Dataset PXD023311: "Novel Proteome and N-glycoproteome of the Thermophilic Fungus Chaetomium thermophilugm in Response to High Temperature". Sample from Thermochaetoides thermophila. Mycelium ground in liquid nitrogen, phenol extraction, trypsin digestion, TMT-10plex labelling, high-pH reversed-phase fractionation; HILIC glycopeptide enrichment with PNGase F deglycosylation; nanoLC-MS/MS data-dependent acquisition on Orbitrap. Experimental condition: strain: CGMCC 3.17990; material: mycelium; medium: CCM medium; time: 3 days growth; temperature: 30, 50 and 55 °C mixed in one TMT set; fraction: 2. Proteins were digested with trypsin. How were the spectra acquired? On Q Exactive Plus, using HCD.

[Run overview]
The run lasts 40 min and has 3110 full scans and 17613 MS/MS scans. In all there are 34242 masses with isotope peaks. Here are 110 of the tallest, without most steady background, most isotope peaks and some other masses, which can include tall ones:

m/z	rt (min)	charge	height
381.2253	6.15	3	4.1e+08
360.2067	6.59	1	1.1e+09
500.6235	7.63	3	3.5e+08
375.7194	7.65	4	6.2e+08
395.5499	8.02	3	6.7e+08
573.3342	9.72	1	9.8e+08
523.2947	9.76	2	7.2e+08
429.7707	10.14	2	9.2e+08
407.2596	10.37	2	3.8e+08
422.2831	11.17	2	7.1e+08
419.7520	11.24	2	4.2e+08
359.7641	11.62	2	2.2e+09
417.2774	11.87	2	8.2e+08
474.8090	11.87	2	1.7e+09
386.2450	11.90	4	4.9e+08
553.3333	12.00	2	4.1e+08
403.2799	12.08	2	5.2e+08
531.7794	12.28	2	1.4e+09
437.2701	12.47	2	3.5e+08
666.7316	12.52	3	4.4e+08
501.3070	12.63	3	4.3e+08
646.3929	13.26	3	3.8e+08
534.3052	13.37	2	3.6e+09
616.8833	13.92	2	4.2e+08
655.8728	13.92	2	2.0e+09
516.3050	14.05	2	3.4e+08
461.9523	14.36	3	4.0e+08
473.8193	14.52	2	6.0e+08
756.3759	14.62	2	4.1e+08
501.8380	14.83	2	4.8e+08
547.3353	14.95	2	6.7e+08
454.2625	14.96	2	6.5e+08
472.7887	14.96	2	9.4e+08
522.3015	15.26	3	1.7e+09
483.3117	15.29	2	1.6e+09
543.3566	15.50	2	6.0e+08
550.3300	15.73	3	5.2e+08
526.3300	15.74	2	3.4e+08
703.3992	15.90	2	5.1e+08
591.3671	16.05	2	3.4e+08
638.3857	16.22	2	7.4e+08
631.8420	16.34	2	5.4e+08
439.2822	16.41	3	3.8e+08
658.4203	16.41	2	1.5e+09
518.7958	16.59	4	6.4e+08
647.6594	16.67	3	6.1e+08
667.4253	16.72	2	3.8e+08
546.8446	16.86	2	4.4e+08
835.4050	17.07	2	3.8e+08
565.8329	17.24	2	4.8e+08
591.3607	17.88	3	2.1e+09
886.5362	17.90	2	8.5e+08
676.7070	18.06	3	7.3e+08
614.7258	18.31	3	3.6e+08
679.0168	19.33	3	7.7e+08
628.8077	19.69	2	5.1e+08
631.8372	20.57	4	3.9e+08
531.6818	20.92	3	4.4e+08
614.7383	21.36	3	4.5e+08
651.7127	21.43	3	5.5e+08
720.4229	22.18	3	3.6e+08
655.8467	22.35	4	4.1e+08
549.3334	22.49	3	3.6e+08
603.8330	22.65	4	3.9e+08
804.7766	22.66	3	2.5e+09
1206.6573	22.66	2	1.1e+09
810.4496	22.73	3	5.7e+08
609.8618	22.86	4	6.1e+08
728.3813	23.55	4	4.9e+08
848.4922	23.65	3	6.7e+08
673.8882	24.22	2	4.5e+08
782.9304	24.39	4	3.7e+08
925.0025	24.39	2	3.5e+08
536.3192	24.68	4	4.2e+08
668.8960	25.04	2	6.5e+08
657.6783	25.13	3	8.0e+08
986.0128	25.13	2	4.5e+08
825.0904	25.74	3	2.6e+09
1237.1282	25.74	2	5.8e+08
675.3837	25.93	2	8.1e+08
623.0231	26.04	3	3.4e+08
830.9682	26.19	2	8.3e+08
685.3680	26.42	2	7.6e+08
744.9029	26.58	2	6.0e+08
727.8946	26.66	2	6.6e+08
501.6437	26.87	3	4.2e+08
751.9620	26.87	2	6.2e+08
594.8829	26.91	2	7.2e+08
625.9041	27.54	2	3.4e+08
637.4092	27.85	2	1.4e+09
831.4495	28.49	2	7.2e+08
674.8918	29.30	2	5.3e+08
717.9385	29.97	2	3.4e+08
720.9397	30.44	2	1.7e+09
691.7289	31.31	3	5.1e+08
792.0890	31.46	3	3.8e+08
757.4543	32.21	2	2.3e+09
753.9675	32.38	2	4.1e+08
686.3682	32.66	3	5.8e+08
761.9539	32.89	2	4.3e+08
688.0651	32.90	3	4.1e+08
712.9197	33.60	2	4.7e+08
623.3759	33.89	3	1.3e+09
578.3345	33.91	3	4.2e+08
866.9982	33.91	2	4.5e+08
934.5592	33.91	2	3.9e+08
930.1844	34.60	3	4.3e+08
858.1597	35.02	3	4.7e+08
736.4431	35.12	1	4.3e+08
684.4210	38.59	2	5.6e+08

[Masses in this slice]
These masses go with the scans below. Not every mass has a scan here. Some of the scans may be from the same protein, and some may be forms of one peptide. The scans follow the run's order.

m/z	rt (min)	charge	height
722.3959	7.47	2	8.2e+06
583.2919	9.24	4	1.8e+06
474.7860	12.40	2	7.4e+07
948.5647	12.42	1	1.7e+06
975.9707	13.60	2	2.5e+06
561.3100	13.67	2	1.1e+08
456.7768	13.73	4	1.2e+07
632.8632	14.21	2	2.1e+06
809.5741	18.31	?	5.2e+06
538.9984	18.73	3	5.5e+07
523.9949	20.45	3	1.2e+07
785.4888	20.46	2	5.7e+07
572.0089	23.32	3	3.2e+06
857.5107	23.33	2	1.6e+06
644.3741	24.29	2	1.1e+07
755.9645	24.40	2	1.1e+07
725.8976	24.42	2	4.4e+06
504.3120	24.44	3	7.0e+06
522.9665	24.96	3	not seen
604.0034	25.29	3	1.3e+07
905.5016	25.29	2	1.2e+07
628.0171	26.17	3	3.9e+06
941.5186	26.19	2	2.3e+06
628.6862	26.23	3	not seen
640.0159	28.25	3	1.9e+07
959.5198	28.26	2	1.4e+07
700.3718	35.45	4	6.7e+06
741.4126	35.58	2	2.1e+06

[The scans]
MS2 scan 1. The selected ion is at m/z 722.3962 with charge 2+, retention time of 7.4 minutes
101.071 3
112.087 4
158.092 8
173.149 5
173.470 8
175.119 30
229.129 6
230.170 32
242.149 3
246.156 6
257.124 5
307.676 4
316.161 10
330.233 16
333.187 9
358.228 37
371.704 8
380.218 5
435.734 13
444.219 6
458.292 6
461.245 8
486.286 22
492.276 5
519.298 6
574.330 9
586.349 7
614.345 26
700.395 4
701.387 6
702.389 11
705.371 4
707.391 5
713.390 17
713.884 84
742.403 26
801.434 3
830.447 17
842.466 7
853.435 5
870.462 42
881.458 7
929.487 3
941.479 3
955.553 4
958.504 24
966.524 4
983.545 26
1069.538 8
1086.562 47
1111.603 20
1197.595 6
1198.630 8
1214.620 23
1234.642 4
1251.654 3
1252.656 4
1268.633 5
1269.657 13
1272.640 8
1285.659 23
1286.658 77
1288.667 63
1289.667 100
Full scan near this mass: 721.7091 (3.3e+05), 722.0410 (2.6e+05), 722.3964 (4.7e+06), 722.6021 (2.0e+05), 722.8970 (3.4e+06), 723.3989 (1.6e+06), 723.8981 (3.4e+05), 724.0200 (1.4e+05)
Peak annotations: 175.119 -> y(1) +R; 246.156 -> y(2) +A; 333.187 -> y(3) +S; 461.245 -> y(4) +Q; 574.330 -> y(5) +L; 702.389 -> y(6) +Q; 830.447 -> y(7) +Q; 958.504 -> y(8) +Q; 1086.562 -> y(9) +Q; 358.228 -> b(1) +[TMT6plex]-Q; 486.286 -> b(2) +Q; 614.345 -> b(3) +Q; 742.403 -> b(4) +Q; 870.462 -> b(5) +Q; 983.545 -> b(6) +L; 1111.603 -> b(7) +Q; 1198.630 -> b(8) +S; 158.092 -> y(1)-NH3; 229.129 -> y(2)-NH3; 316.161 -> y(3)-NH3; 444.219 -> y(4)-NH3; 941.479 -> y(8)-NH3; 1069.538 -> y(9)-NH3; 853.435 -> b(5)-NH3; 966.524 -> b(6)-NH3; 1251.654 -> b(9)-H2O; 1252.656 -> b(9)-NH3; 330.233 -> a(1); 458.292 -> a(2); 586.349 -> a(3); 842.466 -> a(5); 955.553 -> a(6); 713.390 -> parent-H2O^2; 713.884 -> parent-NH3^2; 242.149 -> QL internal; 257.124 -> QQ internal; 101.071 -> Imm-Q; 112.087 -> Imm-R-NH3; 230.170 -> cleaved tag
Match: [TMT6plex]-QQQQQLQSAR, probability 0.99
Source protein: PSP1 C-terminal domain-containing protein (CTHT_0002170, G0RZ95, Chaetomium thermophilum)

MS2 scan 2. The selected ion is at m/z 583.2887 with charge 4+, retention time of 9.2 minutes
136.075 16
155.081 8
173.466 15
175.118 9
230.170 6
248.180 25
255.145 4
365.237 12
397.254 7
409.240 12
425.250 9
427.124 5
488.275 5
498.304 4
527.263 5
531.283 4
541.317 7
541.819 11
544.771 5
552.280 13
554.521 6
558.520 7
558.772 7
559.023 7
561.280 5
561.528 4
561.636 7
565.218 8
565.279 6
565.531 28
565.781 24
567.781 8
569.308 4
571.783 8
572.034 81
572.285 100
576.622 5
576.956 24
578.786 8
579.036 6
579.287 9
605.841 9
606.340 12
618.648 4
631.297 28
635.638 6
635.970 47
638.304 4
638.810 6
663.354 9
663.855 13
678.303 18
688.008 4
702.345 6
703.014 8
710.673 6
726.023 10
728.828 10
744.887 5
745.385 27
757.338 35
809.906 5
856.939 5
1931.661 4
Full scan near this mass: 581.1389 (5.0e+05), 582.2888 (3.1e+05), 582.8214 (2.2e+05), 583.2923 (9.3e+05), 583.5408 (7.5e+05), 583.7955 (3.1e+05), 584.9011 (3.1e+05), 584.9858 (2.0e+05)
Peak annotations: no ion series assigned
Match: not identified

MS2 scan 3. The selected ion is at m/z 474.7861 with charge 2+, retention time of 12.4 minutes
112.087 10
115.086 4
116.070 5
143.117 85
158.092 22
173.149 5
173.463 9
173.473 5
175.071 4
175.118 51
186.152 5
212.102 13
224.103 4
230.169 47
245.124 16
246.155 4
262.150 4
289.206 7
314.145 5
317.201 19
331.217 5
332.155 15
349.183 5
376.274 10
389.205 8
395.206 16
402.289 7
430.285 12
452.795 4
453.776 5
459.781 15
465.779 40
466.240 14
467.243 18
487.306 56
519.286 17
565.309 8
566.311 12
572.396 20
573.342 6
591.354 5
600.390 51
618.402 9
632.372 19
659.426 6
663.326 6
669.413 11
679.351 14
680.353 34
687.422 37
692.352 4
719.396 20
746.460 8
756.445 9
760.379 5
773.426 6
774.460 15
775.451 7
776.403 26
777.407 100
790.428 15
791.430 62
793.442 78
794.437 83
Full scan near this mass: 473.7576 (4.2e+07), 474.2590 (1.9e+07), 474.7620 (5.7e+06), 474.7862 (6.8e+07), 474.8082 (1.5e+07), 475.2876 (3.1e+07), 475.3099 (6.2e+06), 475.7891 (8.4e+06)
Peak annotations: 175.118 -> y(1) +R; 262.150 -> y(2) +S; 349.183 -> y(3) +S; 519.286 -> y(5) +GI; 632.372 -> y(6) +I; 317.201 -> b(1) +[TMT6plex]-S; 430.285 -> b(2) +I; 487.306 -> b(3) +G; 600.390 -> b(4) +I; 687.422 -> b(5) +S; 774.460 -> b(6) +S; 158.092 -> y(1)-NH3; 245.124 -> y(2)-NH3; 332.155 -> y(3)-NH3; 669.413 -> b(5)-H2O; 756.445 -> b(6)-H2O; 289.206 -> a(1); 402.289 -> a(2); 572.396 -> a(4); 659.426 -> a(5); 746.460 -> a(6); 465.779 -> parent-H2O^2; 112.087 -> Imm-R-NH3; 230.169 -> cleaved tag
Match: [TMT6plex]-SIGISSR, probability 0.99
Source protein: glycine--tRNA ligase (CTHT_0023340, G0S4S3, Chaetomium thermophilum)

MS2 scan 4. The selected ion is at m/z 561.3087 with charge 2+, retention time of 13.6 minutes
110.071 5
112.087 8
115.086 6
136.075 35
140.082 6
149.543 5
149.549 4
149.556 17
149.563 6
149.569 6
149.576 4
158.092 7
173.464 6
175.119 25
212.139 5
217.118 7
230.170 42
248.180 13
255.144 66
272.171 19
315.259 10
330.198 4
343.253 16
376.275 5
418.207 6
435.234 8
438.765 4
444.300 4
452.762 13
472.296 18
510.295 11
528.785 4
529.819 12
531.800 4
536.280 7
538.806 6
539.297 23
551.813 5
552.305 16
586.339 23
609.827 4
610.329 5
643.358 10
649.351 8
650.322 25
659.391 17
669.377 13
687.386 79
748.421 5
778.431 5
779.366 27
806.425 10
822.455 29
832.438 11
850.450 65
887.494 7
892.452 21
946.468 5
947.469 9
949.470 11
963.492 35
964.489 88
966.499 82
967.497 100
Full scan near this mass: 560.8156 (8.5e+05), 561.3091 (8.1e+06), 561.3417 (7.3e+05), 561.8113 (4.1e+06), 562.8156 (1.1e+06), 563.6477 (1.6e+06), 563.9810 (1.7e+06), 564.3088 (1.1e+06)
Peak annotations: 175.119 -> y(1) +R; 272.171 -> y(2) +P; 435.234 -> y(3) +Y; 536.280 -> y(4) +T; 650.322 -> y(5) +N; 779.366 -> y(6) +E; 343.253 -> b(1) +[TMT6plex]-L; 472.296 -> b(2) +E; 586.339 -> b(3) +N; 687.386 -> b(4) +T; 850.450 -> b(5) +Y; 158.092 -> y(1)-NH3; 255.144 -> y(2)-NH3; 418.207 -> y(3)-NH3; 669.377 -> b(4)-H2O; 832.438 -> b(5)-H2O; 315.259 -> a(1); 444.300 -> a(2); 659.391 -> a(4); 822.455 -> a(5); 552.305 -> parent-H2O^2; 112.087 -> Imm-R-NH3; 136.075 -> Imm-Y; 230.170 -> cleaved tag
Match: [TMT6plex]-LENTYPR, probability 0.99
Source protein: NADH-cytochrome b5 reductase (CTHT_0060350, G0SF05, Chaetomium thermophilum)

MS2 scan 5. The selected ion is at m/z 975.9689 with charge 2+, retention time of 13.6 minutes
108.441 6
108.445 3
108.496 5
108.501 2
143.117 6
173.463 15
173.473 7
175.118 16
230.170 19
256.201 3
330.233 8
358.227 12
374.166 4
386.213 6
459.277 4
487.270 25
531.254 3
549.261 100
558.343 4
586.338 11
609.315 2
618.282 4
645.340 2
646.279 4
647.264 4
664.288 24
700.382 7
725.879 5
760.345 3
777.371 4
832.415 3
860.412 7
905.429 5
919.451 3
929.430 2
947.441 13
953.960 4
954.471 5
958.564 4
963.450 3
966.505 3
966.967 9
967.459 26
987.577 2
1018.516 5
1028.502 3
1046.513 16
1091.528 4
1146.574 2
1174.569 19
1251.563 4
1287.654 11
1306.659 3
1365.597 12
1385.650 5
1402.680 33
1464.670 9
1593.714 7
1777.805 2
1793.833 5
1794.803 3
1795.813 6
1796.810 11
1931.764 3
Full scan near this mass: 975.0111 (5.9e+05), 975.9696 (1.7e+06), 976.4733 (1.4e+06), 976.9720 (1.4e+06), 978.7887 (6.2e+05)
Peak annotations: 175.118 -> y(1) +R; 549.261 -> y(5); 664.288 -> y(6) +N[Deamidated]; 777.371 -> y(7) +L; 905.429 -> y(8) +Q; 1091.528 -> y(10) +SV; 1251.563 -> y(11) +C[Carbamidomethyl]; 1365.597 -> y(12) +N; 1464.670 -> y(13) +V; 1593.714 -> y(14) +E; 358.227 -> b(1) +[TMT6plex]-Q; 487.270 -> b(2) +E; 586.338 -> b(3) +V; 700.382 -> b(4) +N; 860.412 -> b(5) +C[Carbamidomethyl]; 947.441 -> b(6) +S; 1046.513 -> b(7) +V; 1174.569 -> b(8) +Q; 1287.654 -> b(9) +L; 1402.680 -> b(10) +N[Deamidated]; 374.166 -> y(3)-NH3; 531.254 -> y(5)-H2O; 646.279 -> y(6)-H2O; 647.264 -> y(6)-NH3; 760.345 -> y(7)-NH3; 929.430 -> b(6)-H2O; 1028.502 -> b(7)-H2O; 1385.650 -> b(10)-NH3; 330.233 -> a(1); 459.277 -> a(2); 558.343 -> a(3); 832.415 -> a(5); 919.451 -> a(6); 1018.516 -> a(7); 1146.574 -> a(8); 966.967 -> parent-H2O^2; 967.459 -> parent-NH3^2; 230.170 -> cleaved tag
Match: [TMT6plex]-QEVNC[Carbamidomethyl]SVQLN[Deamidated]GTSER, probability 0.99
Source protein: Amine oxidase (CTHT_0016800, G0S2D0, Chaetomium thermophilum)

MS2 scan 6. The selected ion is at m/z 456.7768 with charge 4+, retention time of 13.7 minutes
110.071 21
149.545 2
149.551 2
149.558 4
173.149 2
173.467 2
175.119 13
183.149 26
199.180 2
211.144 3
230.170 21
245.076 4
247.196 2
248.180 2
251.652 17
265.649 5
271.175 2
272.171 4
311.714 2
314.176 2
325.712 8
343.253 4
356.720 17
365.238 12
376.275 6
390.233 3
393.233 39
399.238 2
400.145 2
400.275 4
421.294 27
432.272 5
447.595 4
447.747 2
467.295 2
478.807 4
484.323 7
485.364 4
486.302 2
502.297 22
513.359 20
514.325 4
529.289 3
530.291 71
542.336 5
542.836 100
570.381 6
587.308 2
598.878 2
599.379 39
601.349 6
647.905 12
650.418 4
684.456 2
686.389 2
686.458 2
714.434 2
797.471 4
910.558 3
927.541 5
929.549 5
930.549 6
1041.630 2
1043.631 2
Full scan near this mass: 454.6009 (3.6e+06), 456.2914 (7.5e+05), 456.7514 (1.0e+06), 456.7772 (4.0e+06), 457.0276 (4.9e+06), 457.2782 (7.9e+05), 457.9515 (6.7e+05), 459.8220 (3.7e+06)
Peak annotations: 175.119 -> y(1) +R; 484.323 -> y(4) +PVI; 421.294 -> y(5)^2 +K[TMT6plex]; 478.807 -> y(6)^2 +D; 514.325 -> y(7)^2 +A; 542.836 -> y(8)^2 +G; 599.379 -> y(9)^2 +I; 647.905 -> y(10)^2 +P; 432.272 -> y(10)^3; 393.233 -> b(1) +[TMT6plex]-Y; 530.291 -> b(2) +H; 265.649 -> b(2)^2; 314.176 -> b(3)^2 +P; 447.595 -> b(8)^3; 271.175 -> y(2)-NH3; 467.295 -> y(4)-NH3; 365.238 -> a(1); 502.297 -> a(2); 183.149 -> PI-CO internal; 211.144 -> PI internal; 601.349 -> GADK[TMT6plex] internal; 110.071 -> Imm-H; 230.170 -> cleaved tag
Match: [TMT6plex]-YHPIGADK[TMT6plex]PVIR, probability 0.99
Source protein: NADH-cytochrome b5 reductase (CTHT_0060350, G0SF05, Chaetomium thermophilum)

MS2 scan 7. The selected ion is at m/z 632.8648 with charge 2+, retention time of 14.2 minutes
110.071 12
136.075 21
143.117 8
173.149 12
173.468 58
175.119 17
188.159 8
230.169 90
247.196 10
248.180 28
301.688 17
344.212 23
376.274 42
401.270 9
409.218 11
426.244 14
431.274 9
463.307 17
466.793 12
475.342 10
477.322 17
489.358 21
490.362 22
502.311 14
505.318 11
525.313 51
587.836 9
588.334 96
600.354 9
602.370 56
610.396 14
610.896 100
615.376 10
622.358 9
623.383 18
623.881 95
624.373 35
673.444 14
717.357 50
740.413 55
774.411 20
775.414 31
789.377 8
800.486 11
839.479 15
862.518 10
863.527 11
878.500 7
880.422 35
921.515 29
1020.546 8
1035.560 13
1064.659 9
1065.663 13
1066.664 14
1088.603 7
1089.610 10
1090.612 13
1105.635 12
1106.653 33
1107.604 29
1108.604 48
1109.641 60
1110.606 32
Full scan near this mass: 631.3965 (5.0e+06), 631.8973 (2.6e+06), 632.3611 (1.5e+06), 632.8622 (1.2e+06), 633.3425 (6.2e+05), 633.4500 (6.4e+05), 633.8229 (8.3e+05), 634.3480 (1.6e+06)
Peak annotations: 175.119 -> y(1) +R; 426.244 -> y(4) +PPG; 525.313 -> y(5) +V; 921.515 -> y(9); 344.212 -> b(1) +[TMT6plex]-N; 740.413 -> b(5); 839.479 -> b(6) +V; 1090.612 -> b(9) +PPG; 409.218 -> y(4)-NH3; 230.169 -> cleaved tag
Match: [TMT6plex]-NPALDVPPGR, probability 0.90
Source protein: Amine oxidase (CTHT_0016800, G0S2D0, Chaetomium thermophilum)

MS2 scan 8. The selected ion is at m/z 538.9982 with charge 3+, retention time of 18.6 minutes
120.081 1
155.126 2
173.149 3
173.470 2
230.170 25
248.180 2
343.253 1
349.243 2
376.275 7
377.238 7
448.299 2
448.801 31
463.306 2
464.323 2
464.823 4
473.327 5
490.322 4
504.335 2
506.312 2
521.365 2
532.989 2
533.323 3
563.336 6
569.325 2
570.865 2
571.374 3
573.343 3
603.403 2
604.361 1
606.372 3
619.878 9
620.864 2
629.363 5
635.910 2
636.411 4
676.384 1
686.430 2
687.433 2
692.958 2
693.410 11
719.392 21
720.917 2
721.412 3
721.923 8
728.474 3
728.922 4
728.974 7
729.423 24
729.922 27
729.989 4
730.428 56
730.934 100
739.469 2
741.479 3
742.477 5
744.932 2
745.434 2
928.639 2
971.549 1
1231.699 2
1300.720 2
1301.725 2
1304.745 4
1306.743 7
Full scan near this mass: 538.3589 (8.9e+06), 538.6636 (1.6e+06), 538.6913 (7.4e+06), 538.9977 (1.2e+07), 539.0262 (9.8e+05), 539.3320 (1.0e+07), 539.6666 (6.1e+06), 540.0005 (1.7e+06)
Peak annotations: 376.275 -> y(1) +K[TMT6plex]; 448.801 -> y(3)^2 +YK[TMT6plex]; 506.312 -> y(4)^2 +D; 563.336 -> y(5)^2 +N; 619.878 -> y(6)^2 +I; 377.238 -> b(1) +[TMT6plex]-F; 490.322 -> b(2) +I; 604.361 -> b(3) +N; 719.392 -> b(4) +D; 349.243 -> a(1); 532.989 -> parent-H2O^3; 533.323 -> parent-NH3^3; 120.081 -> Imm-F; 230.170 -> cleaved tag
Match: [TMT6plex]-FINDYK[TMT6plex]K[TMT6plex], probability 0.99
Source protein: Uncharacterized protein (CTHT_0071830, G0SFR4, Chaetomium thermophilum)

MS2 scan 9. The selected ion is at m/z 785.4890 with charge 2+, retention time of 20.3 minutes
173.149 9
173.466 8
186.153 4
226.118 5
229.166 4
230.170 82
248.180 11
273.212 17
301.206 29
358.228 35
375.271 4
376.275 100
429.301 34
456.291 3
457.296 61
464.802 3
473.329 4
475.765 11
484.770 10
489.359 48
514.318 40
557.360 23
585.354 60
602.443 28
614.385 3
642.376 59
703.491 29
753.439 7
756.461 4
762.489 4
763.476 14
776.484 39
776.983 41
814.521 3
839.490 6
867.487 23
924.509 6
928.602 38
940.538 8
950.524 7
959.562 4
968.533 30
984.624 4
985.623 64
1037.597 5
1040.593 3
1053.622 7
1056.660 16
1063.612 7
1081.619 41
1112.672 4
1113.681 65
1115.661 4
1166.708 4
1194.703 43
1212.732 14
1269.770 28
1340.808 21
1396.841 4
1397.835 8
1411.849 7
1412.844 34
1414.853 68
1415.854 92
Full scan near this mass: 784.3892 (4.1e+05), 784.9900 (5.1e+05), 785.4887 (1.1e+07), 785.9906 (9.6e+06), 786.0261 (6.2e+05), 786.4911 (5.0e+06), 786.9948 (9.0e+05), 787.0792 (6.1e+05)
Peak annotations: 376.275 -> y(1) +K[TMT6plex]; 489.359 -> y(2) +I; 602.443 -> y(3) +L; 703.491 -> y(4) +T; 928.602 -> y(6) +PQ; 464.802 -> y(6)^2; 985.623 -> y(7) +G; 1056.660 -> y(8) +A; 1113.681 -> y(9) +G; 1269.770 -> y(11) +GV; 301.206 -> b(1) +[TMT6plex]-A; 358.228 -> b(2) +G; 457.296 -> b(3) +V; 514.318 -> b(4) +G; 585.354 -> b(5) +A; 642.376 -> b(6) +G; 867.487 -> b(8) +PQ; 968.533 -> b(9) +T; 1081.619 -> b(10) +L; 1194.703 -> b(11) +I; 814.521 -> y(5)-NH3; 456.291 -> y(6)-NH3^2; 950.524 -> b(9)-H2O; 1063.612 -> b(10)-H2O; 273.212 -> a(1); 429.301 -> a(3); 557.360 -> a(5); 614.385 -> a(6); 839.490 -> a(8); 940.538 -> a(9); 1053.622 -> a(10); 1166.708 -> a(11); 776.484 -> parent-H2O^2; 776.983 -> parent-NH3^2; 226.118 -> PQ internal; 230.170 -> cleaved tag
Match: [TMT6plex]-AGVGAGPQTLIK[TMT6plex], probability 0.99
Source protein: Uncharacterized protein (CTHT_0071830, G0SFR4, Chaetomium thermophilum)

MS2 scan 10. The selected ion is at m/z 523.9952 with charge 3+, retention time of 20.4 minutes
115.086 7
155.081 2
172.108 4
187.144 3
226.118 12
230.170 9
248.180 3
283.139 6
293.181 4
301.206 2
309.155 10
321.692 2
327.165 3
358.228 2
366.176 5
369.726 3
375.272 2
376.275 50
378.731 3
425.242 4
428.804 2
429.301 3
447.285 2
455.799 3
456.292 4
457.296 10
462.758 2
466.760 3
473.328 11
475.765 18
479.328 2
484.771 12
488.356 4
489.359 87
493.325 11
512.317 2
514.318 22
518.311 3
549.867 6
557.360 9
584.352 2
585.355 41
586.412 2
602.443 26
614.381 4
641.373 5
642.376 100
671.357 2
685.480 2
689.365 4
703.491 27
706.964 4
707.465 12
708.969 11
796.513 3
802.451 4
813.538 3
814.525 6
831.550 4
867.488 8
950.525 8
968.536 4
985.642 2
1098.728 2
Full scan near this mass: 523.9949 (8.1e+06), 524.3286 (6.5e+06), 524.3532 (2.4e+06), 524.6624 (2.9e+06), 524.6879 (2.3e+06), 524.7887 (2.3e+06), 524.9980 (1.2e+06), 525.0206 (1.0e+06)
Same neutral mass as scan 9, in a different charge state and at about the same time. Recurring here: that scan's b(5), b(6), b(8), b(9), y(1), y(2), y(3) and y(4).
Peak annotations: 376.275 -> y(1) +K[TMT6plex]; 489.359 -> y(2) +I; 602.443 -> y(3) +L; 703.491 -> y(4) +T; 831.550 -> y(5) +Q; 301.206 -> b(1) +[TMT6plex]-A; 358.228 -> b(2) +G; 457.296 -> b(3) +V; 514.318 -> b(4) +G; 585.355 -> b(5) +A; 642.376 -> b(6) +G; 867.488 -> b(8) +PQ; 968.536 -> b(9) +T; 685.480 -> y(4)-H2O; 813.538 -> y(5)-H2O; 814.525 -> y(5)-NH3; 455.799 -> y(6)-H2O^2; 456.292 -> y(6)-NH3^2; 950.525 -> b(9)-H2O; 429.301 -> a(3); 557.360 -> a(5); 614.381 -> a(6); 155.081 -> GP internal; 226.118 -> PQ internal; 283.139 -> GPQ internal; 309.155 -> PQT-H2O internal; 327.165 -> PQT internal; 230.170 -> cleaved tag
Match: [TMT6plex]-AGVGAGPQTLIK[TMT6plex], probability 0.99
Source protein: Uncharacterized protein (CTHT_0071830, G0SFR4, Chaetomium thermophilum)

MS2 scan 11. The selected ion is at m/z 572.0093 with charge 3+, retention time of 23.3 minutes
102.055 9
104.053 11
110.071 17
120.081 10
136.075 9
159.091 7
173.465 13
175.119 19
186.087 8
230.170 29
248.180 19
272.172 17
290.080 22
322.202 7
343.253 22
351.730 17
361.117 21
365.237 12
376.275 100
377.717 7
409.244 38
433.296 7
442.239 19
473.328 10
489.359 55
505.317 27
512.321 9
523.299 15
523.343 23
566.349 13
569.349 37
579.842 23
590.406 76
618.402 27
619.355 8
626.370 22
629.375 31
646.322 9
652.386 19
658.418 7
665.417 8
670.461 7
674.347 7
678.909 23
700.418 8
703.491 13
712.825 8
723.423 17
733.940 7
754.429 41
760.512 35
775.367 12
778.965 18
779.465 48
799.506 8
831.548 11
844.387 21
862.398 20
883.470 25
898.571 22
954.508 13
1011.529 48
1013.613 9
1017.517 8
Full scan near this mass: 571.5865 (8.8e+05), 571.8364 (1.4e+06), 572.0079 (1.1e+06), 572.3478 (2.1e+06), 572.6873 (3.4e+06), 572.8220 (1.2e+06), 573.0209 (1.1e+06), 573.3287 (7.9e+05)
Peak annotations: 376.275 -> y(1) +K[TMT6plex]; 489.359 -> y(2) +L; 590.406 -> y(3) +T; 703.491 -> y(4) +L; 760.512 -> y(5) +G; 831.548 -> y(6) +A; 343.253 -> b(1) +[TMT6plex]-L; 569.349 -> b(3) +PE; 626.370 -> b(4) +G; 754.429 -> b(5) +Q; 883.470 -> b(6) +E; 954.508 -> b(7) +A; 1011.529 -> b(8) +G; 102.055 -> Imm-E; 230.170 -> cleaved tag
Match: [TMT6plex]-LPEGQEAGLTLK[TMT6plex], probability 0.99
Source protein: RAD50-interacting protein 1 (CTHT_0016280, G0S279, Chaetomium thermophilum)

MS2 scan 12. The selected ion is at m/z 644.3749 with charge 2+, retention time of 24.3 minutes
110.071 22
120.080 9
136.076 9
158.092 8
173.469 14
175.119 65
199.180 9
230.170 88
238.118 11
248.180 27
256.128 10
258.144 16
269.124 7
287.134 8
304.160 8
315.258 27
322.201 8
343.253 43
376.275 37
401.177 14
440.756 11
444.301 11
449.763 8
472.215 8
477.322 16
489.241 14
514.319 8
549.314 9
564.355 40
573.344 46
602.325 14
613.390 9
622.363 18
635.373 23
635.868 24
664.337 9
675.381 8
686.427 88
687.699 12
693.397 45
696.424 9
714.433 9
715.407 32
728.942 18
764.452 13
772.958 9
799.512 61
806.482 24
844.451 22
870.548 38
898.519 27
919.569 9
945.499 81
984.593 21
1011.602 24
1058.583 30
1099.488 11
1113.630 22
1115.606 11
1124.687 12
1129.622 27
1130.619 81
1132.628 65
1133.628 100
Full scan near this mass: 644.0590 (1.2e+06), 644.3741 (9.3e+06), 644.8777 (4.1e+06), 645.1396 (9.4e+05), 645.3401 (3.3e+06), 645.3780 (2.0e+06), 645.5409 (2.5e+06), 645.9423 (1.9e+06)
Peak annotations: 175.119 -> y(1) +R; 304.160 -> y(2) +E; 489.241 -> y(4) +AN; 602.325 -> y(5) +I; 715.407 -> y(6) +L; 844.451 -> y(7) +E; 945.499 -> y(8) +T; 343.253 -> b(1) +[TMT6plex]-L; 444.301 -> b(2) +T; 573.344 -> b(3) +E; 686.427 -> b(4) +L; 799.512 -> b(5) +I; 870.548 -> b(6) +A; 984.593 -> b(7) +N; 1113.630 -> b(8) +E; 158.092 -> y(1)-NH3; 287.134 -> y(2)-NH3; 401.177 -> y(3)-NH3; 472.215 -> y(4)-NH3; 315.258 -> a(1); 635.373 -> parent-H2O^2; 635.868 -> parent-NH3^2; 230.170 -> cleaved tag
Match: [TMT6plex]-LTELIANER, probability 0.99
Source protein: Exosome complex protein (CTHT_0013100, G0S1C4, Chaetomium thermophilum)

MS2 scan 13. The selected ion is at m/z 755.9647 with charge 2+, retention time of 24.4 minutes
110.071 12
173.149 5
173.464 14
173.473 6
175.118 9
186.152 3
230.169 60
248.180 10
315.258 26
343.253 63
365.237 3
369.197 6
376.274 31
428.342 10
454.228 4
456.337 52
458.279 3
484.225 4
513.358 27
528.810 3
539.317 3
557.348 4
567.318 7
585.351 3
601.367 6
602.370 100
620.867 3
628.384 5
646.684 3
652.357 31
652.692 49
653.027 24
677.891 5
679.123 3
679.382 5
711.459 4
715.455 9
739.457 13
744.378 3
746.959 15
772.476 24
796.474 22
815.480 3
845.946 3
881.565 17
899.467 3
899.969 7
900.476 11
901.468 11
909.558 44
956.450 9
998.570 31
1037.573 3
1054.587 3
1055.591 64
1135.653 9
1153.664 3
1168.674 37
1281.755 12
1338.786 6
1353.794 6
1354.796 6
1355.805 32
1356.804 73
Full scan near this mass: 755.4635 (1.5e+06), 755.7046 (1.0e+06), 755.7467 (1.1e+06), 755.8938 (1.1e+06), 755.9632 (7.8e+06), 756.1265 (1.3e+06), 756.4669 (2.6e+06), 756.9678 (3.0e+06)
Peak annotations: 376.274 -> y(1) +K[TMT6plex]; 602.370 -> y(3) +PE; 715.455 -> y(4) +L; 772.476 -> y(5) +G; 998.570 -> y(7) +PE; 1055.591 -> y(8) +G; 1168.674 -> y(9) +I; 343.253 -> b(1) +[TMT6plex]-L; 456.337 -> b(2) +I; 513.358 -> b(3) +G; 739.457 -> b(5) +PE; 796.474 -> b(6) +G; 909.558 -> b(7) +L; 1135.653 -> b(9) +PE; 1037.573 -> y(8)-H2O; 315.258 -> a(1); 428.342 -> a(2); 711.459 -> a(5); 881.565 -> a(7); 746.959 -> parent-H2O^2; 230.169 -> cleaved tag
Match: [TMT6plex]-LIGPEGLPEK[TMT6plex], probability 0.99
Source protein: Metallo-beta-lactamase domain-containing protein (CTHT_0013210, G0S1D5, Chaetomium thermophilum)

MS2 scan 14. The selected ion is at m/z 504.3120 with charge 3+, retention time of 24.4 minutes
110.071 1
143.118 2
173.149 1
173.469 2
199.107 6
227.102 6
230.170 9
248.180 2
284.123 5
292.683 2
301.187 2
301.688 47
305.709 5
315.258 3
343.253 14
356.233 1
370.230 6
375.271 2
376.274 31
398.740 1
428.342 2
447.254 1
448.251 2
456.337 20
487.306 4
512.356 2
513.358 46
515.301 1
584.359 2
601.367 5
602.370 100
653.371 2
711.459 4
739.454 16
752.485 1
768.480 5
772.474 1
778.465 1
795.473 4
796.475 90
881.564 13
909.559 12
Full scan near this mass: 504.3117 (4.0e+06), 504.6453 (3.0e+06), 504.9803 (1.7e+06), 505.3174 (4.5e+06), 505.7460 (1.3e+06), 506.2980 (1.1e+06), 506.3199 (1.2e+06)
Same neutral mass as scan 13, at another charge and at about the same time. Shared peaks include scan 13's b(2), b(3), b(5), b(6), b(7), y(1), y(3) and y(5).
Peak annotations: 376.274 -> y(1) +K[TMT6plex]; 602.370 -> y(3) +PE; 301.688 -> y(3)^2; 772.474 -> y(5) +GL; 343.253 -> b(1) +[TMT6plex]-L; 456.337 -> b(2) +I; 513.358 -> b(3) +G; 739.454 -> b(5) +PE; 796.475 -> b(6) +G; 909.559 -> b(7) +L; 487.306 -> y(2)-H2O; 584.359 -> y(3)-H2O; 292.683 -> y(3)-H2O^2; 778.465 -> b(6)-H2O; 315.258 -> a(1); 428.342 -> a(2); 711.459 -> a(5); 768.480 -> a(6); 881.564 -> a(7); 199.107 -> PE-CO internal; 227.102 -> PE internal; 284.123 -> GPE internal; 230.170 -> cleaved tag
Match: [TMT6plex]-LIGPEGLPEK[TMT6plex], probability 0.99
Source protein: Metallo-beta-lactamase domain-containing protein (CTHT_0013210, G0S1D5, Chaetomium thermophilum)

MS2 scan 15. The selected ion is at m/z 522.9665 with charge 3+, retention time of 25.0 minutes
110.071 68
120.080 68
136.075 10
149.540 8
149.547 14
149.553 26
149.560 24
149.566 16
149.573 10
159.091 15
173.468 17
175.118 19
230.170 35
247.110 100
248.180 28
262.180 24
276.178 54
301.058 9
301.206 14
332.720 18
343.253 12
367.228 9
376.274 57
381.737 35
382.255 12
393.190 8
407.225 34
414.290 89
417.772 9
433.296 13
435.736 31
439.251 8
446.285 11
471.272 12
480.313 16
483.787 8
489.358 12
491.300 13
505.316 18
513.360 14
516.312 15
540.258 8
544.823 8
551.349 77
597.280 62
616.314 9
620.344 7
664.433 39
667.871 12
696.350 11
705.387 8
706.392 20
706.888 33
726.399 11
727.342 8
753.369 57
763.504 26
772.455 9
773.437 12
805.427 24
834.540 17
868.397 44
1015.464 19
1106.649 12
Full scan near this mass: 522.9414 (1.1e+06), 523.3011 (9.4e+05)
Peak annotations: 247.110 -> y(2) +PM; 367.228 -> b(1) +[TMT6plex]-H; 480.313 -> b(2) +I; 551.349 -> b(3) +A; 276.178 -> b(3)^2; 664.433 -> b(4) +L; 332.720 -> b(4)^2; 763.504 -> b(5) +V; 382.255 -> b(5)^2; 834.540 -> b(6) +A; 417.772 -> b(6)^2; 446.285 -> b(7)^2 +G; 1106.649 -> b(10) +GTG; 516.312 -> b(9)-H2O^2; 544.823 -> b(10)-H2O^2; 110.071 -> Imm-H; 230.170 -> cleaved tag
Match: [TMT6plex]-HIALVAGGTGITPM, probability 0.99
Source protein: NADH-cytochrome b5 reductase (CTHT_0060350, G0SF05, Chaetomium thermophilum)

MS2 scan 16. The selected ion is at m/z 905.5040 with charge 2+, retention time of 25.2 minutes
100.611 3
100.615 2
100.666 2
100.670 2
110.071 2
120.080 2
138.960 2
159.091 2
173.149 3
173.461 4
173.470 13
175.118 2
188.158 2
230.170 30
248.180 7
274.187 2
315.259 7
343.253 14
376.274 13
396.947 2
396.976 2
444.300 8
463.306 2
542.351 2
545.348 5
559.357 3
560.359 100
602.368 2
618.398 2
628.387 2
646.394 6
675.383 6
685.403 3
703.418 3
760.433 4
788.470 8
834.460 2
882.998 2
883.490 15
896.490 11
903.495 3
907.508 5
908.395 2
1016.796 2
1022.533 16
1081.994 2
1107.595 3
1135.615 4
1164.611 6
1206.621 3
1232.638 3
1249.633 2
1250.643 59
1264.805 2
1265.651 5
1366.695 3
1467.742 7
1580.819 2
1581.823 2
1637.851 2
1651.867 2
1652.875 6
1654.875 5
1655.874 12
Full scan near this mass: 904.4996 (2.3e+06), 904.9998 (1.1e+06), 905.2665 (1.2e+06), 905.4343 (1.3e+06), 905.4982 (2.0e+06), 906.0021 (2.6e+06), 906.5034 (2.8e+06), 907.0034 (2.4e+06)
Peak annotations: 376.274 -> y(1) +K[TMT6plex]; 463.306 -> y(2) +S; 560.359 -> y(3) +P; 675.383 -> y(4) +D; 788.470 -> y(5) +L; 903.495 -> y(6) +D; 1164.611 -> y(9) +GGF; 1265.651 -> y(10) +T; 1366.695 -> y(11) +T; 1467.742 -> y(12) +T; 343.253 -> b(1) +[TMT6plex]-I; 444.300 -> b(2) +T; 545.348 -> b(3) +T; 646.394 -> b(4) +T; 703.418 -> b(5) +G; 760.433 -> b(6) +G; 907.508 -> b(7) +F; 1022.533 -> b(8) +D; 1135.615 -> b(9) +L; 1250.643 -> b(10) +D; 542.351 -> y(3)-H2O; 628.387 -> b(4)-H2O; 685.403 -> b(5)-H2O; 1232.638 -> b(10)-H2O; 315.259 -> a(1); 618.398 -> a(4); 896.490 -> parent-H2O^2; 120.080 -> Imm-F; 230.170 -> cleaved tag
Match: [TMT6plex]-ITTTGGFDLDPSK[TMT6plex], probability 0.99
Source protein: Amine oxidase (CTHT_0016800, G0S2D0, Chaetomium thermophilum)

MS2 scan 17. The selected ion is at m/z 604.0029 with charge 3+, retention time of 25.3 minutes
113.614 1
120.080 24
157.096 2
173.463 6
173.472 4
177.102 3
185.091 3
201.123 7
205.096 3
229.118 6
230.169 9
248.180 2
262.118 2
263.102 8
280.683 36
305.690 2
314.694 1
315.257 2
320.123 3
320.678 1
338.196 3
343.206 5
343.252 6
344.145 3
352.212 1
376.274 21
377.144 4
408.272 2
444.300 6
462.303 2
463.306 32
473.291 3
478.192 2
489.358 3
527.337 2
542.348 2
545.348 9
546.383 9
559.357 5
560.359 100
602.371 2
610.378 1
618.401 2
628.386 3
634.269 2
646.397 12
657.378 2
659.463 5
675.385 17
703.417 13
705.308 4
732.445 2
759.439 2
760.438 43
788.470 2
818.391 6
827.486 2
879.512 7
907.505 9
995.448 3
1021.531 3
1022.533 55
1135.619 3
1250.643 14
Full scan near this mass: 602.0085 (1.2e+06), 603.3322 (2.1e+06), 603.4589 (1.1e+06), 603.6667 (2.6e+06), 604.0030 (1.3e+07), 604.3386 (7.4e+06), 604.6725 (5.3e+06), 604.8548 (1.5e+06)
The same neutral mass as scan 16, in a different charge state and at about the same time. The peaks in common include scan 16's b(8), b(9), b(10), y(1), y(2), y(3), y(4) and y(5).
Peak annotations: 376.274 -> y(1) +K[TMT6plex]; 463.306 -> y(2) +S; 560.359 -> y(3) +P; 280.683 -> y(3)^2; 675.385 -> y(4) +D; 338.196 -> y(4)^2; 788.470 -> y(5) +L; 343.252 -> b(1) +[TMT6plex]-I; 444.300 -> b(2) +T; 545.348 -> b(3) +T; 646.397 -> b(4) +T; 703.417 -> b(5) +G; 760.438 -> b(6) +G; 907.505 -> b(7) +F; 1022.533 -> b(8) +D; 1135.619 -> b(9) +L; 1250.643 -> b(10) +D; 542.348 -> y(3)-H2O; 657.378 -> y(4)-H2O; 527.337 -> b(3)-H2O; 628.386 -> b(4)-H2O; 315.257 -> a(1); 618.401 -> a(4); 732.445 -> a(6); 879.512 -> a(7); 157.096 -> PS-CO internal; 177.102 -> GF-CO internal; 185.091 -> PS internal; 201.123 -> DL-CO internal; 205.096 -> GF internal; 229.118 -> DL internal; 262.118 -> GGF internal; 263.102 -> FD internal; 320.123 -> GFD internal; 344.145 -> DLD internal; 377.144 -> GGFD internal; 120.080 -> Imm-F; 230.169 -> cleaved tag
Match: [TMT6plex]-ITTTGGFDLDPSK[TMT6plex], probability 0.99
Source protein: Amine oxidase (CTHT_0016800, G0S2D0, Chaetomium thermophilum)

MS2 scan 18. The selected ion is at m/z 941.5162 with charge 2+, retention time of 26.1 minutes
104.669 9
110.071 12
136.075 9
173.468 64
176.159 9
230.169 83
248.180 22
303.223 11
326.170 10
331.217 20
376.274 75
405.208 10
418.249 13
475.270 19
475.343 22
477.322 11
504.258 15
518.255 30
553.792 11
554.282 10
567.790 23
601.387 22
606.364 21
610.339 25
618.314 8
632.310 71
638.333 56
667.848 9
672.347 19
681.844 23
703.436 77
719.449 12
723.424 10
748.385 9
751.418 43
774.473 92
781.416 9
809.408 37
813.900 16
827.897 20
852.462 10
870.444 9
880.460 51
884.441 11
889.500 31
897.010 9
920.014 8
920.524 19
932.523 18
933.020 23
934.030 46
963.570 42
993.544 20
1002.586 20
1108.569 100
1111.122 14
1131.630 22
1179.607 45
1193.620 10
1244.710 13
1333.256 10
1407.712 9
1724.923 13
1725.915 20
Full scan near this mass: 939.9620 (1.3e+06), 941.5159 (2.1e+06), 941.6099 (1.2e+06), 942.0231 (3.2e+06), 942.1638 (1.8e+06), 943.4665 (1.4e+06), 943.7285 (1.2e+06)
Peak annotations: 376.274 -> y(1) +K[TMT6plex]; 475.343 -> y(2) +V; 703.436 -> y(4) +PM; 774.473 -> y(5) +A; 889.500 -> y(6) +D; 1002.586 -> y(7) +I; 1131.630 -> y(8) +E; 1244.710 -> y(9) +I; 331.217 -> b(1) +[TMT6plex]-T; 418.249 -> b(2) +S; 475.270 -> b(3) +G; 638.333 -> b(4) +Y; 751.418 -> b(5) +I; 880.460 -> b(6) +E; 993.544 -> b(7) +I; 1108.569 -> b(8) +D; 1179.607 -> b(9) +A; 1407.712 -> b(11) +PM; 303.223 -> a(1); 610.339 -> a(4); 723.424 -> a(5); 852.462 -> a(6); 932.523 -> parent-H2O^2; 136.075 -> Imm-Y; 230.169 -> cleaved tag; 933.020 -> parent-H2O^2 M+1
Match: [TMT6plex]-TSGYIEIDAPMVK[TMT6plex], probability 0.90
Source protein: MYND-type domain-containing protein (CTHT_0018760, G0S2W8, Chaetomium thermophilum)

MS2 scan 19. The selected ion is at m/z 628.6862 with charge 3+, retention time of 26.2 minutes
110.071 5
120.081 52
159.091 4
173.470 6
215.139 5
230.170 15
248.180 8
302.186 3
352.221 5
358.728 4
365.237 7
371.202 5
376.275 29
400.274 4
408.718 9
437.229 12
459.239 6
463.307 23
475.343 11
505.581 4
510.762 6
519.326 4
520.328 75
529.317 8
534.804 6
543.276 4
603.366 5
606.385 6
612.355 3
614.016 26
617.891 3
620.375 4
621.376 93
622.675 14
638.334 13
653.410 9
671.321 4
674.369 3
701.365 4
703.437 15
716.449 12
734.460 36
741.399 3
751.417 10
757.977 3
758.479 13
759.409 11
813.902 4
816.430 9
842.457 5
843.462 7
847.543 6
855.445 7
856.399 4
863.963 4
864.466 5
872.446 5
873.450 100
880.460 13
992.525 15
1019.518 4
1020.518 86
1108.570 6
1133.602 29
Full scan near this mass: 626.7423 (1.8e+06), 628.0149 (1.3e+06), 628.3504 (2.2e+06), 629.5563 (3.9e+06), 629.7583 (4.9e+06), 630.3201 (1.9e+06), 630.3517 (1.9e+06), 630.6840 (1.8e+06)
Peak annotations: 376.275 -> y(1) +K[TMT6plex]; 475.343 -> y(2) +V; 606.385 -> y(3) +M; 703.437 -> y(4) +P; 352.221 -> y(4)^2; 638.334 -> b(4); 751.417 -> b(5) +I; 880.460 -> b(6) +E; 1108.570 -> b(8) +ID; 230.170 -> cleaved tag
Match: [TMT6plex]-TSGYIEIDAPMVK[TMT6plex] as its M+2 isotope, probability 0.90
Source protein: MYND-type domain-containing protein (CTHT_0018760, G0S2W8, Chaetomium thermophilum)

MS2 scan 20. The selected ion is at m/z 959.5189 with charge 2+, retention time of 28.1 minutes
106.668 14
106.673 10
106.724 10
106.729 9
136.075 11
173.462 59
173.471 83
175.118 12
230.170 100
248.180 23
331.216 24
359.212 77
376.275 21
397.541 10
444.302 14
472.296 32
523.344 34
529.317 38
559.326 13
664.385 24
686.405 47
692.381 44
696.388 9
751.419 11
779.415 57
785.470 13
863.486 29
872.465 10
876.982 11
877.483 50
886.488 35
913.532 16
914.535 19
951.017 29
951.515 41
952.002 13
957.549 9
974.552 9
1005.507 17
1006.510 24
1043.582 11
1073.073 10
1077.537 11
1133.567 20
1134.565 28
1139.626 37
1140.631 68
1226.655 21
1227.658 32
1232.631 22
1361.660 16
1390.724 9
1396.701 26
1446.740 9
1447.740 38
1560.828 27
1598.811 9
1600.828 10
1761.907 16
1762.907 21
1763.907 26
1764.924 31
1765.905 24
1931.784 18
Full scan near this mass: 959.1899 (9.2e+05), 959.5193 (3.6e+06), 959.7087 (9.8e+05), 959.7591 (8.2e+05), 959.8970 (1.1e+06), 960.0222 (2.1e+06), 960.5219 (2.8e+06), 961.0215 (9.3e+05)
Peak annotations: 523.344 -> y(2) +K[TMT6plex]F; 686.405 -> y(3) +Y; 785.470 -> y(4) +V; 913.532 -> y(5) +Q; 1139.626 -> y(7) +PE; 1226.655 -> y(8) +S; 1446.740 -> y(10) +GY; 359.212 -> b(1) +[TMT6plex]-E; 472.296 -> b(2) +L; 529.317 -> b(3) +G; 692.381 -> b(4) +Y; 779.415 -> b(5) +S; 1005.507 -> b(7) +PE; 1133.567 -> b(8) +Q; 1232.631 -> b(9) +V; 876.982 -> b(11)^2 +YK[TMT6plex]; 331.216 -> a(1); 444.302 -> a(2); 664.385 -> a(4); 751.419 -> a(5); 974.552 -> PEQVYK[TMT6plex] internal; 136.075 -> Imm-Y; 230.170 -> cleaved tag
Match: [TMT6plex]-ELGYSPEQVYK[TMT6plex]F, probability 0.99
Source protein: NADH-cytochrome b5 reductase (CTHT_0060350, G0SF05, Chaetomium thermophilum)

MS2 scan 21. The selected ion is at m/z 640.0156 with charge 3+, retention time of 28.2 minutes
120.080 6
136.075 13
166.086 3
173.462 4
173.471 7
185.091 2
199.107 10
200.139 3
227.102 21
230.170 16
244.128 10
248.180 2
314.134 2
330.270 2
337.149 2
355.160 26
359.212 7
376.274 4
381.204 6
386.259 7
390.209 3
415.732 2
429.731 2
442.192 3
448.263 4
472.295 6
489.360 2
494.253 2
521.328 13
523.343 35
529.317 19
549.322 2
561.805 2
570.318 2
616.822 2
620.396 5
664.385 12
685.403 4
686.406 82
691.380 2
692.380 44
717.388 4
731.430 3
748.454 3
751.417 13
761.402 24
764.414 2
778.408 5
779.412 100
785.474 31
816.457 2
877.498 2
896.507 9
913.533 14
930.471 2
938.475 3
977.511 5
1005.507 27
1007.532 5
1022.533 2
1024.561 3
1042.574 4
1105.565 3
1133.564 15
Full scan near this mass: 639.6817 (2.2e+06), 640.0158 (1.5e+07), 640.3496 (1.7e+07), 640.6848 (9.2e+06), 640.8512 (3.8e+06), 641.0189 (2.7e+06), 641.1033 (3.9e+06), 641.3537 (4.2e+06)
The same neutral mass as scan 20, at another charge and at about the same time. Recurring here: scan 20's b(4), b(5), b(7), b(8), y(2), y(3), y(4) and y(5).
Peak annotations: 166.086 -> y(1) +F; 523.343 -> y(2) +K[TMT6plex]; 686.406 -> y(3) +Y; 785.474 -> y(4) +V; 913.533 -> y(5) +Q; 1042.574 -> y(6) +E; 570.318 -> y(7)^2 +P; 359.212 -> b(1) +[TMT6plex]-E; 472.295 -> b(2) +L; 529.317 -> b(3) +G; 692.380 -> b(4) +Y; 779.412 -> b(5) +S; 1005.507 -> b(7) +PE; 1133.564 -> b(8) +Q; 896.507 -> y(5)-NH3; 1024.561 -> y(6)-H2O; 561.805 -> y(7)-NH3^2; 761.402 -> b(5)-H2O; 664.385 -> a(4); 751.417 -> a(5); 977.511 -> a(7); 1105.565 -> a(8); 185.091 -> SP internal; 199.107 -> PE-CO internal; 227.102 -> PE internal; 314.134 -> SPE internal; 337.149 -> PEQ-H2O internal; 355.160 -> PEQ internal; 442.192 -> SPEQ internal; 521.328 -> YK[TMT6plex] internal; 620.396 -> VYK[TMT6plex] internal; 748.454 -> QVYK[TMT6plex] internal; 120.080 -> Imm-F; 136.075 -> Imm-Y; 230.170 -> cleaved tag
Match: [TMT6plex]-ELGYSPEQVYK[TMT6plex]F, probability 0.99
Source protein: NADH-cytochrome b5 reductase (CTHT_0060350, G0SF05, Chaetomium thermophilum)

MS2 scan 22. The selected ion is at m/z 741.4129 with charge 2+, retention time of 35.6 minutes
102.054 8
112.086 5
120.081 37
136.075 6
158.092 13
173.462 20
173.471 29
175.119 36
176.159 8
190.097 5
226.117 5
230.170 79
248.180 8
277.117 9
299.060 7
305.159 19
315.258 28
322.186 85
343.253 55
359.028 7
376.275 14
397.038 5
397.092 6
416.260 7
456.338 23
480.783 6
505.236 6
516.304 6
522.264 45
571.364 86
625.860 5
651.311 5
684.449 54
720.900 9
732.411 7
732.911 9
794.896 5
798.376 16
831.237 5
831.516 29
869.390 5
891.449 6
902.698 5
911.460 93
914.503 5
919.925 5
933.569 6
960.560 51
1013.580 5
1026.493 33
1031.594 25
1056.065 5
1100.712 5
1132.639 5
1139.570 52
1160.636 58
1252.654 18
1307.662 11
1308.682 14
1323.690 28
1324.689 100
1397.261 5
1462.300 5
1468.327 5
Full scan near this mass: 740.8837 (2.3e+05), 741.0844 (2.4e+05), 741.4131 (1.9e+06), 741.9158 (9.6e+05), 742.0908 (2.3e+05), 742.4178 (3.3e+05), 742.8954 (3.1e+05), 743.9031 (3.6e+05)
Peak annotations: 175.119 -> y(1) +R; 322.186 -> y(2) +F; 522.264 -> y(4) +AE; 651.311 -> y(5) +E; 798.376 -> y(6) +F; 911.460 -> y(7) +I; 1026.493 -> y(8) +D; 1139.570 -> y(9) +I; 343.253 -> b(1) +[TMT6plex]-L; 456.338 -> b(2) +I; 571.364 -> b(3) +D; 684.449 -> b(4) +I; 831.516 -> b(5) +F; 960.560 -> b(6) +E; 1031.594 -> b(7) +A; 1160.636 -> b(8) +E; 158.092 -> y(1)-NH3; 305.159 -> y(2)-NH3; 505.236 -> y(4)-NH3; 1013.580 -> b(7)-H2O; 315.258 -> a(1); 1132.639 -> a(8); 732.411 -> parent-H2O^2; 277.117 -> FE internal; 102.054 -> Imm-E; 112.086 -> Imm-R-NH3; 120.081 -> Imm-F; 230.170 -> cleaved tag; 732.911 -> parent-H2O^2 M+1
Match: [TMT6plex]-LIDIFEAEFR, probability 0.99
Source protein: Pseudouridine synthase RsuA/RluA-like domain-containing protein (CTHT_0046360, G0S9L9, Chaetomium thermophilum)

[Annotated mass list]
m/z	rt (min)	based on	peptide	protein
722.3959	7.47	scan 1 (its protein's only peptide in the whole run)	[TMT6plex]-QQQQQLQSAR	PSP1 C-terminal domain-containing protein (G0RZ95) (rests on one peptide)
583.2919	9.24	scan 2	unassigned	-
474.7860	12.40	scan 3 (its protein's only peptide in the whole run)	[TMT6plex]-SIGISSR	glycine--tRNA ligase (G0S4S3) (rests on one peptide)
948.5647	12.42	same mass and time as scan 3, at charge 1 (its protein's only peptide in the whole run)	[TMT6plex]-SIGISSR	glycine--tRNA ligase (G0S4S3) (rests on one peptide)
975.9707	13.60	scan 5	[TMT6plex]-QEVNC[Carbamidomethyl]SVQLN[Deamidated]GTSER	Amine oxidase (G0S2D0)
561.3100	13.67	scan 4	[TMT6plex]-LENTYPR	NADH-cytochrome b5 reductase (G0SF05)
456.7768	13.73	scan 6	[TMT6plex]-YHPIGADK[TMT6plex]PVIR	NADH-cytochrome b5 reductase (G0SF05)
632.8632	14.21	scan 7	[TMT6plex]-NPALDVPPGR	Amine oxidase (G0S2D0)
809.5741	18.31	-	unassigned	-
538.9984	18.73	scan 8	[TMT6plex]-FINDYK[TMT6plex]K[TMT6plex]	Uncharacterized protein (G0SFR4)
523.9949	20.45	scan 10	[TMT6plex]-AGVGAGPQTLIK[TMT6plex]	Uncharacterized protein (G0SFR4)
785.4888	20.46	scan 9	[TMT6plex]-AGVGAGPQTLIK[TMT6plex]	Uncharacterized protein (G0SFR4)
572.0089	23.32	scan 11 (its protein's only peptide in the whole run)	[TMT6plex]-LPEGQEAGLTLK[TMT6plex]	RAD50-interacting protein 1 (G0S279) (rests on one peptide)
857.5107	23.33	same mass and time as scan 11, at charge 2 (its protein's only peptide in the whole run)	[TMT6plex]-LPEGQEAGLTLK[TMT6plex]	RAD50-interacting protein 1 (G0S279) (rests on one peptide)
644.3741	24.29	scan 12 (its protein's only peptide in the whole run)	[TMT6plex]-LTELIANER	Exosome complex protein (G0S1C4) (rests on one peptide)
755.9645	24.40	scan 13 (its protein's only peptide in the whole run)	[TMT6plex]-LIGPEGLPEK[TMT6plex]	Metallo-beta-lactamase domain-containing protein (G0S1D5) (rests on one peptide)
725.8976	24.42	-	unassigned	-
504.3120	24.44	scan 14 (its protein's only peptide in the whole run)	[TMT6plex]-LIGPEGLPEK[TMT6plex]	Metallo-beta-lactamase domain-containing protein (G0S1D5) (rests on one peptide)
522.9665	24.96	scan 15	[TMT6plex]-HIALVAGGTGITPM	NADH-cytochrome b5 reductase (G0SF05)
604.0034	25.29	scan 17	[TMT6plex]-ITTTGGFDLDPSK[TMT6plex]	Amine oxidase (G0S2D0)
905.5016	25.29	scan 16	[TMT6plex]-ITTTGGFDLDPSK[TMT6plex]	Amine oxidase (G0S2D0)
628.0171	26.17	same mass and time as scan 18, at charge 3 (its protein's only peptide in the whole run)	[TMT6plex]-TSGYIEIDAPMVK[TMT6plex]	MYND-type domain-containing protein (G0S2W8) (rests on one peptide)
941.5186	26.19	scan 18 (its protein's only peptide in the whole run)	[TMT6plex]-TSGYIEIDAPMVK[TMT6plex]	MYND-type domain-containing protein (G0S2W8) (rests on one peptide)
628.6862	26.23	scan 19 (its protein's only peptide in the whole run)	[TMT6plex]-TSGYIEIDAPMVK[TMT6plex] as its M+2 isotope	MYND-type domain-containing protein (G0S2W8) (rests on one peptide)
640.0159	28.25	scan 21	[TMT6plex]-ELGYSPEQVYK[TMT6plex]F	NADH-cytochrome b5 reductase (G0SF05)
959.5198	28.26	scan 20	[TMT6plex]-ELGYSPEQVYK[TMT6plex]F	NADH-cytochrome b5 reductase (G0SF05)
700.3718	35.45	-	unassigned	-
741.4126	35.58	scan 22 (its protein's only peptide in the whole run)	[TMT6plex]-LIDIFEAEFR	Pseudouridine synthase RsuA/RluA-like domain-containing protein (G0S9L9) (rests on one peptide)

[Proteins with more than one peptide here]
- Scans 4, 6, 15, 20 and 21: 4 peptides of NADH-cytochrome b5 reductase (CTHT_0060350, G0SF05, Chaetomium thermophilum). These scans cover residues 141-152, 209-222, 260-266 and 338-349 of its 349 residues.
- Scans 5, 7, 16 and 17: 3 peptides of Amine oxidase (CTHT_0016800, G0S2D0, Chaetomium thermophilum). These scans cover residues 525-537 and 668-692 of its 1164 residues.
- Scans 8, 9 and 10: 2 peptides of Uncharacterized protein (CTHT_0071830, G0SFR4, Chaetomium thermophilum). These scans cover residues 145-163 of its 394 residues.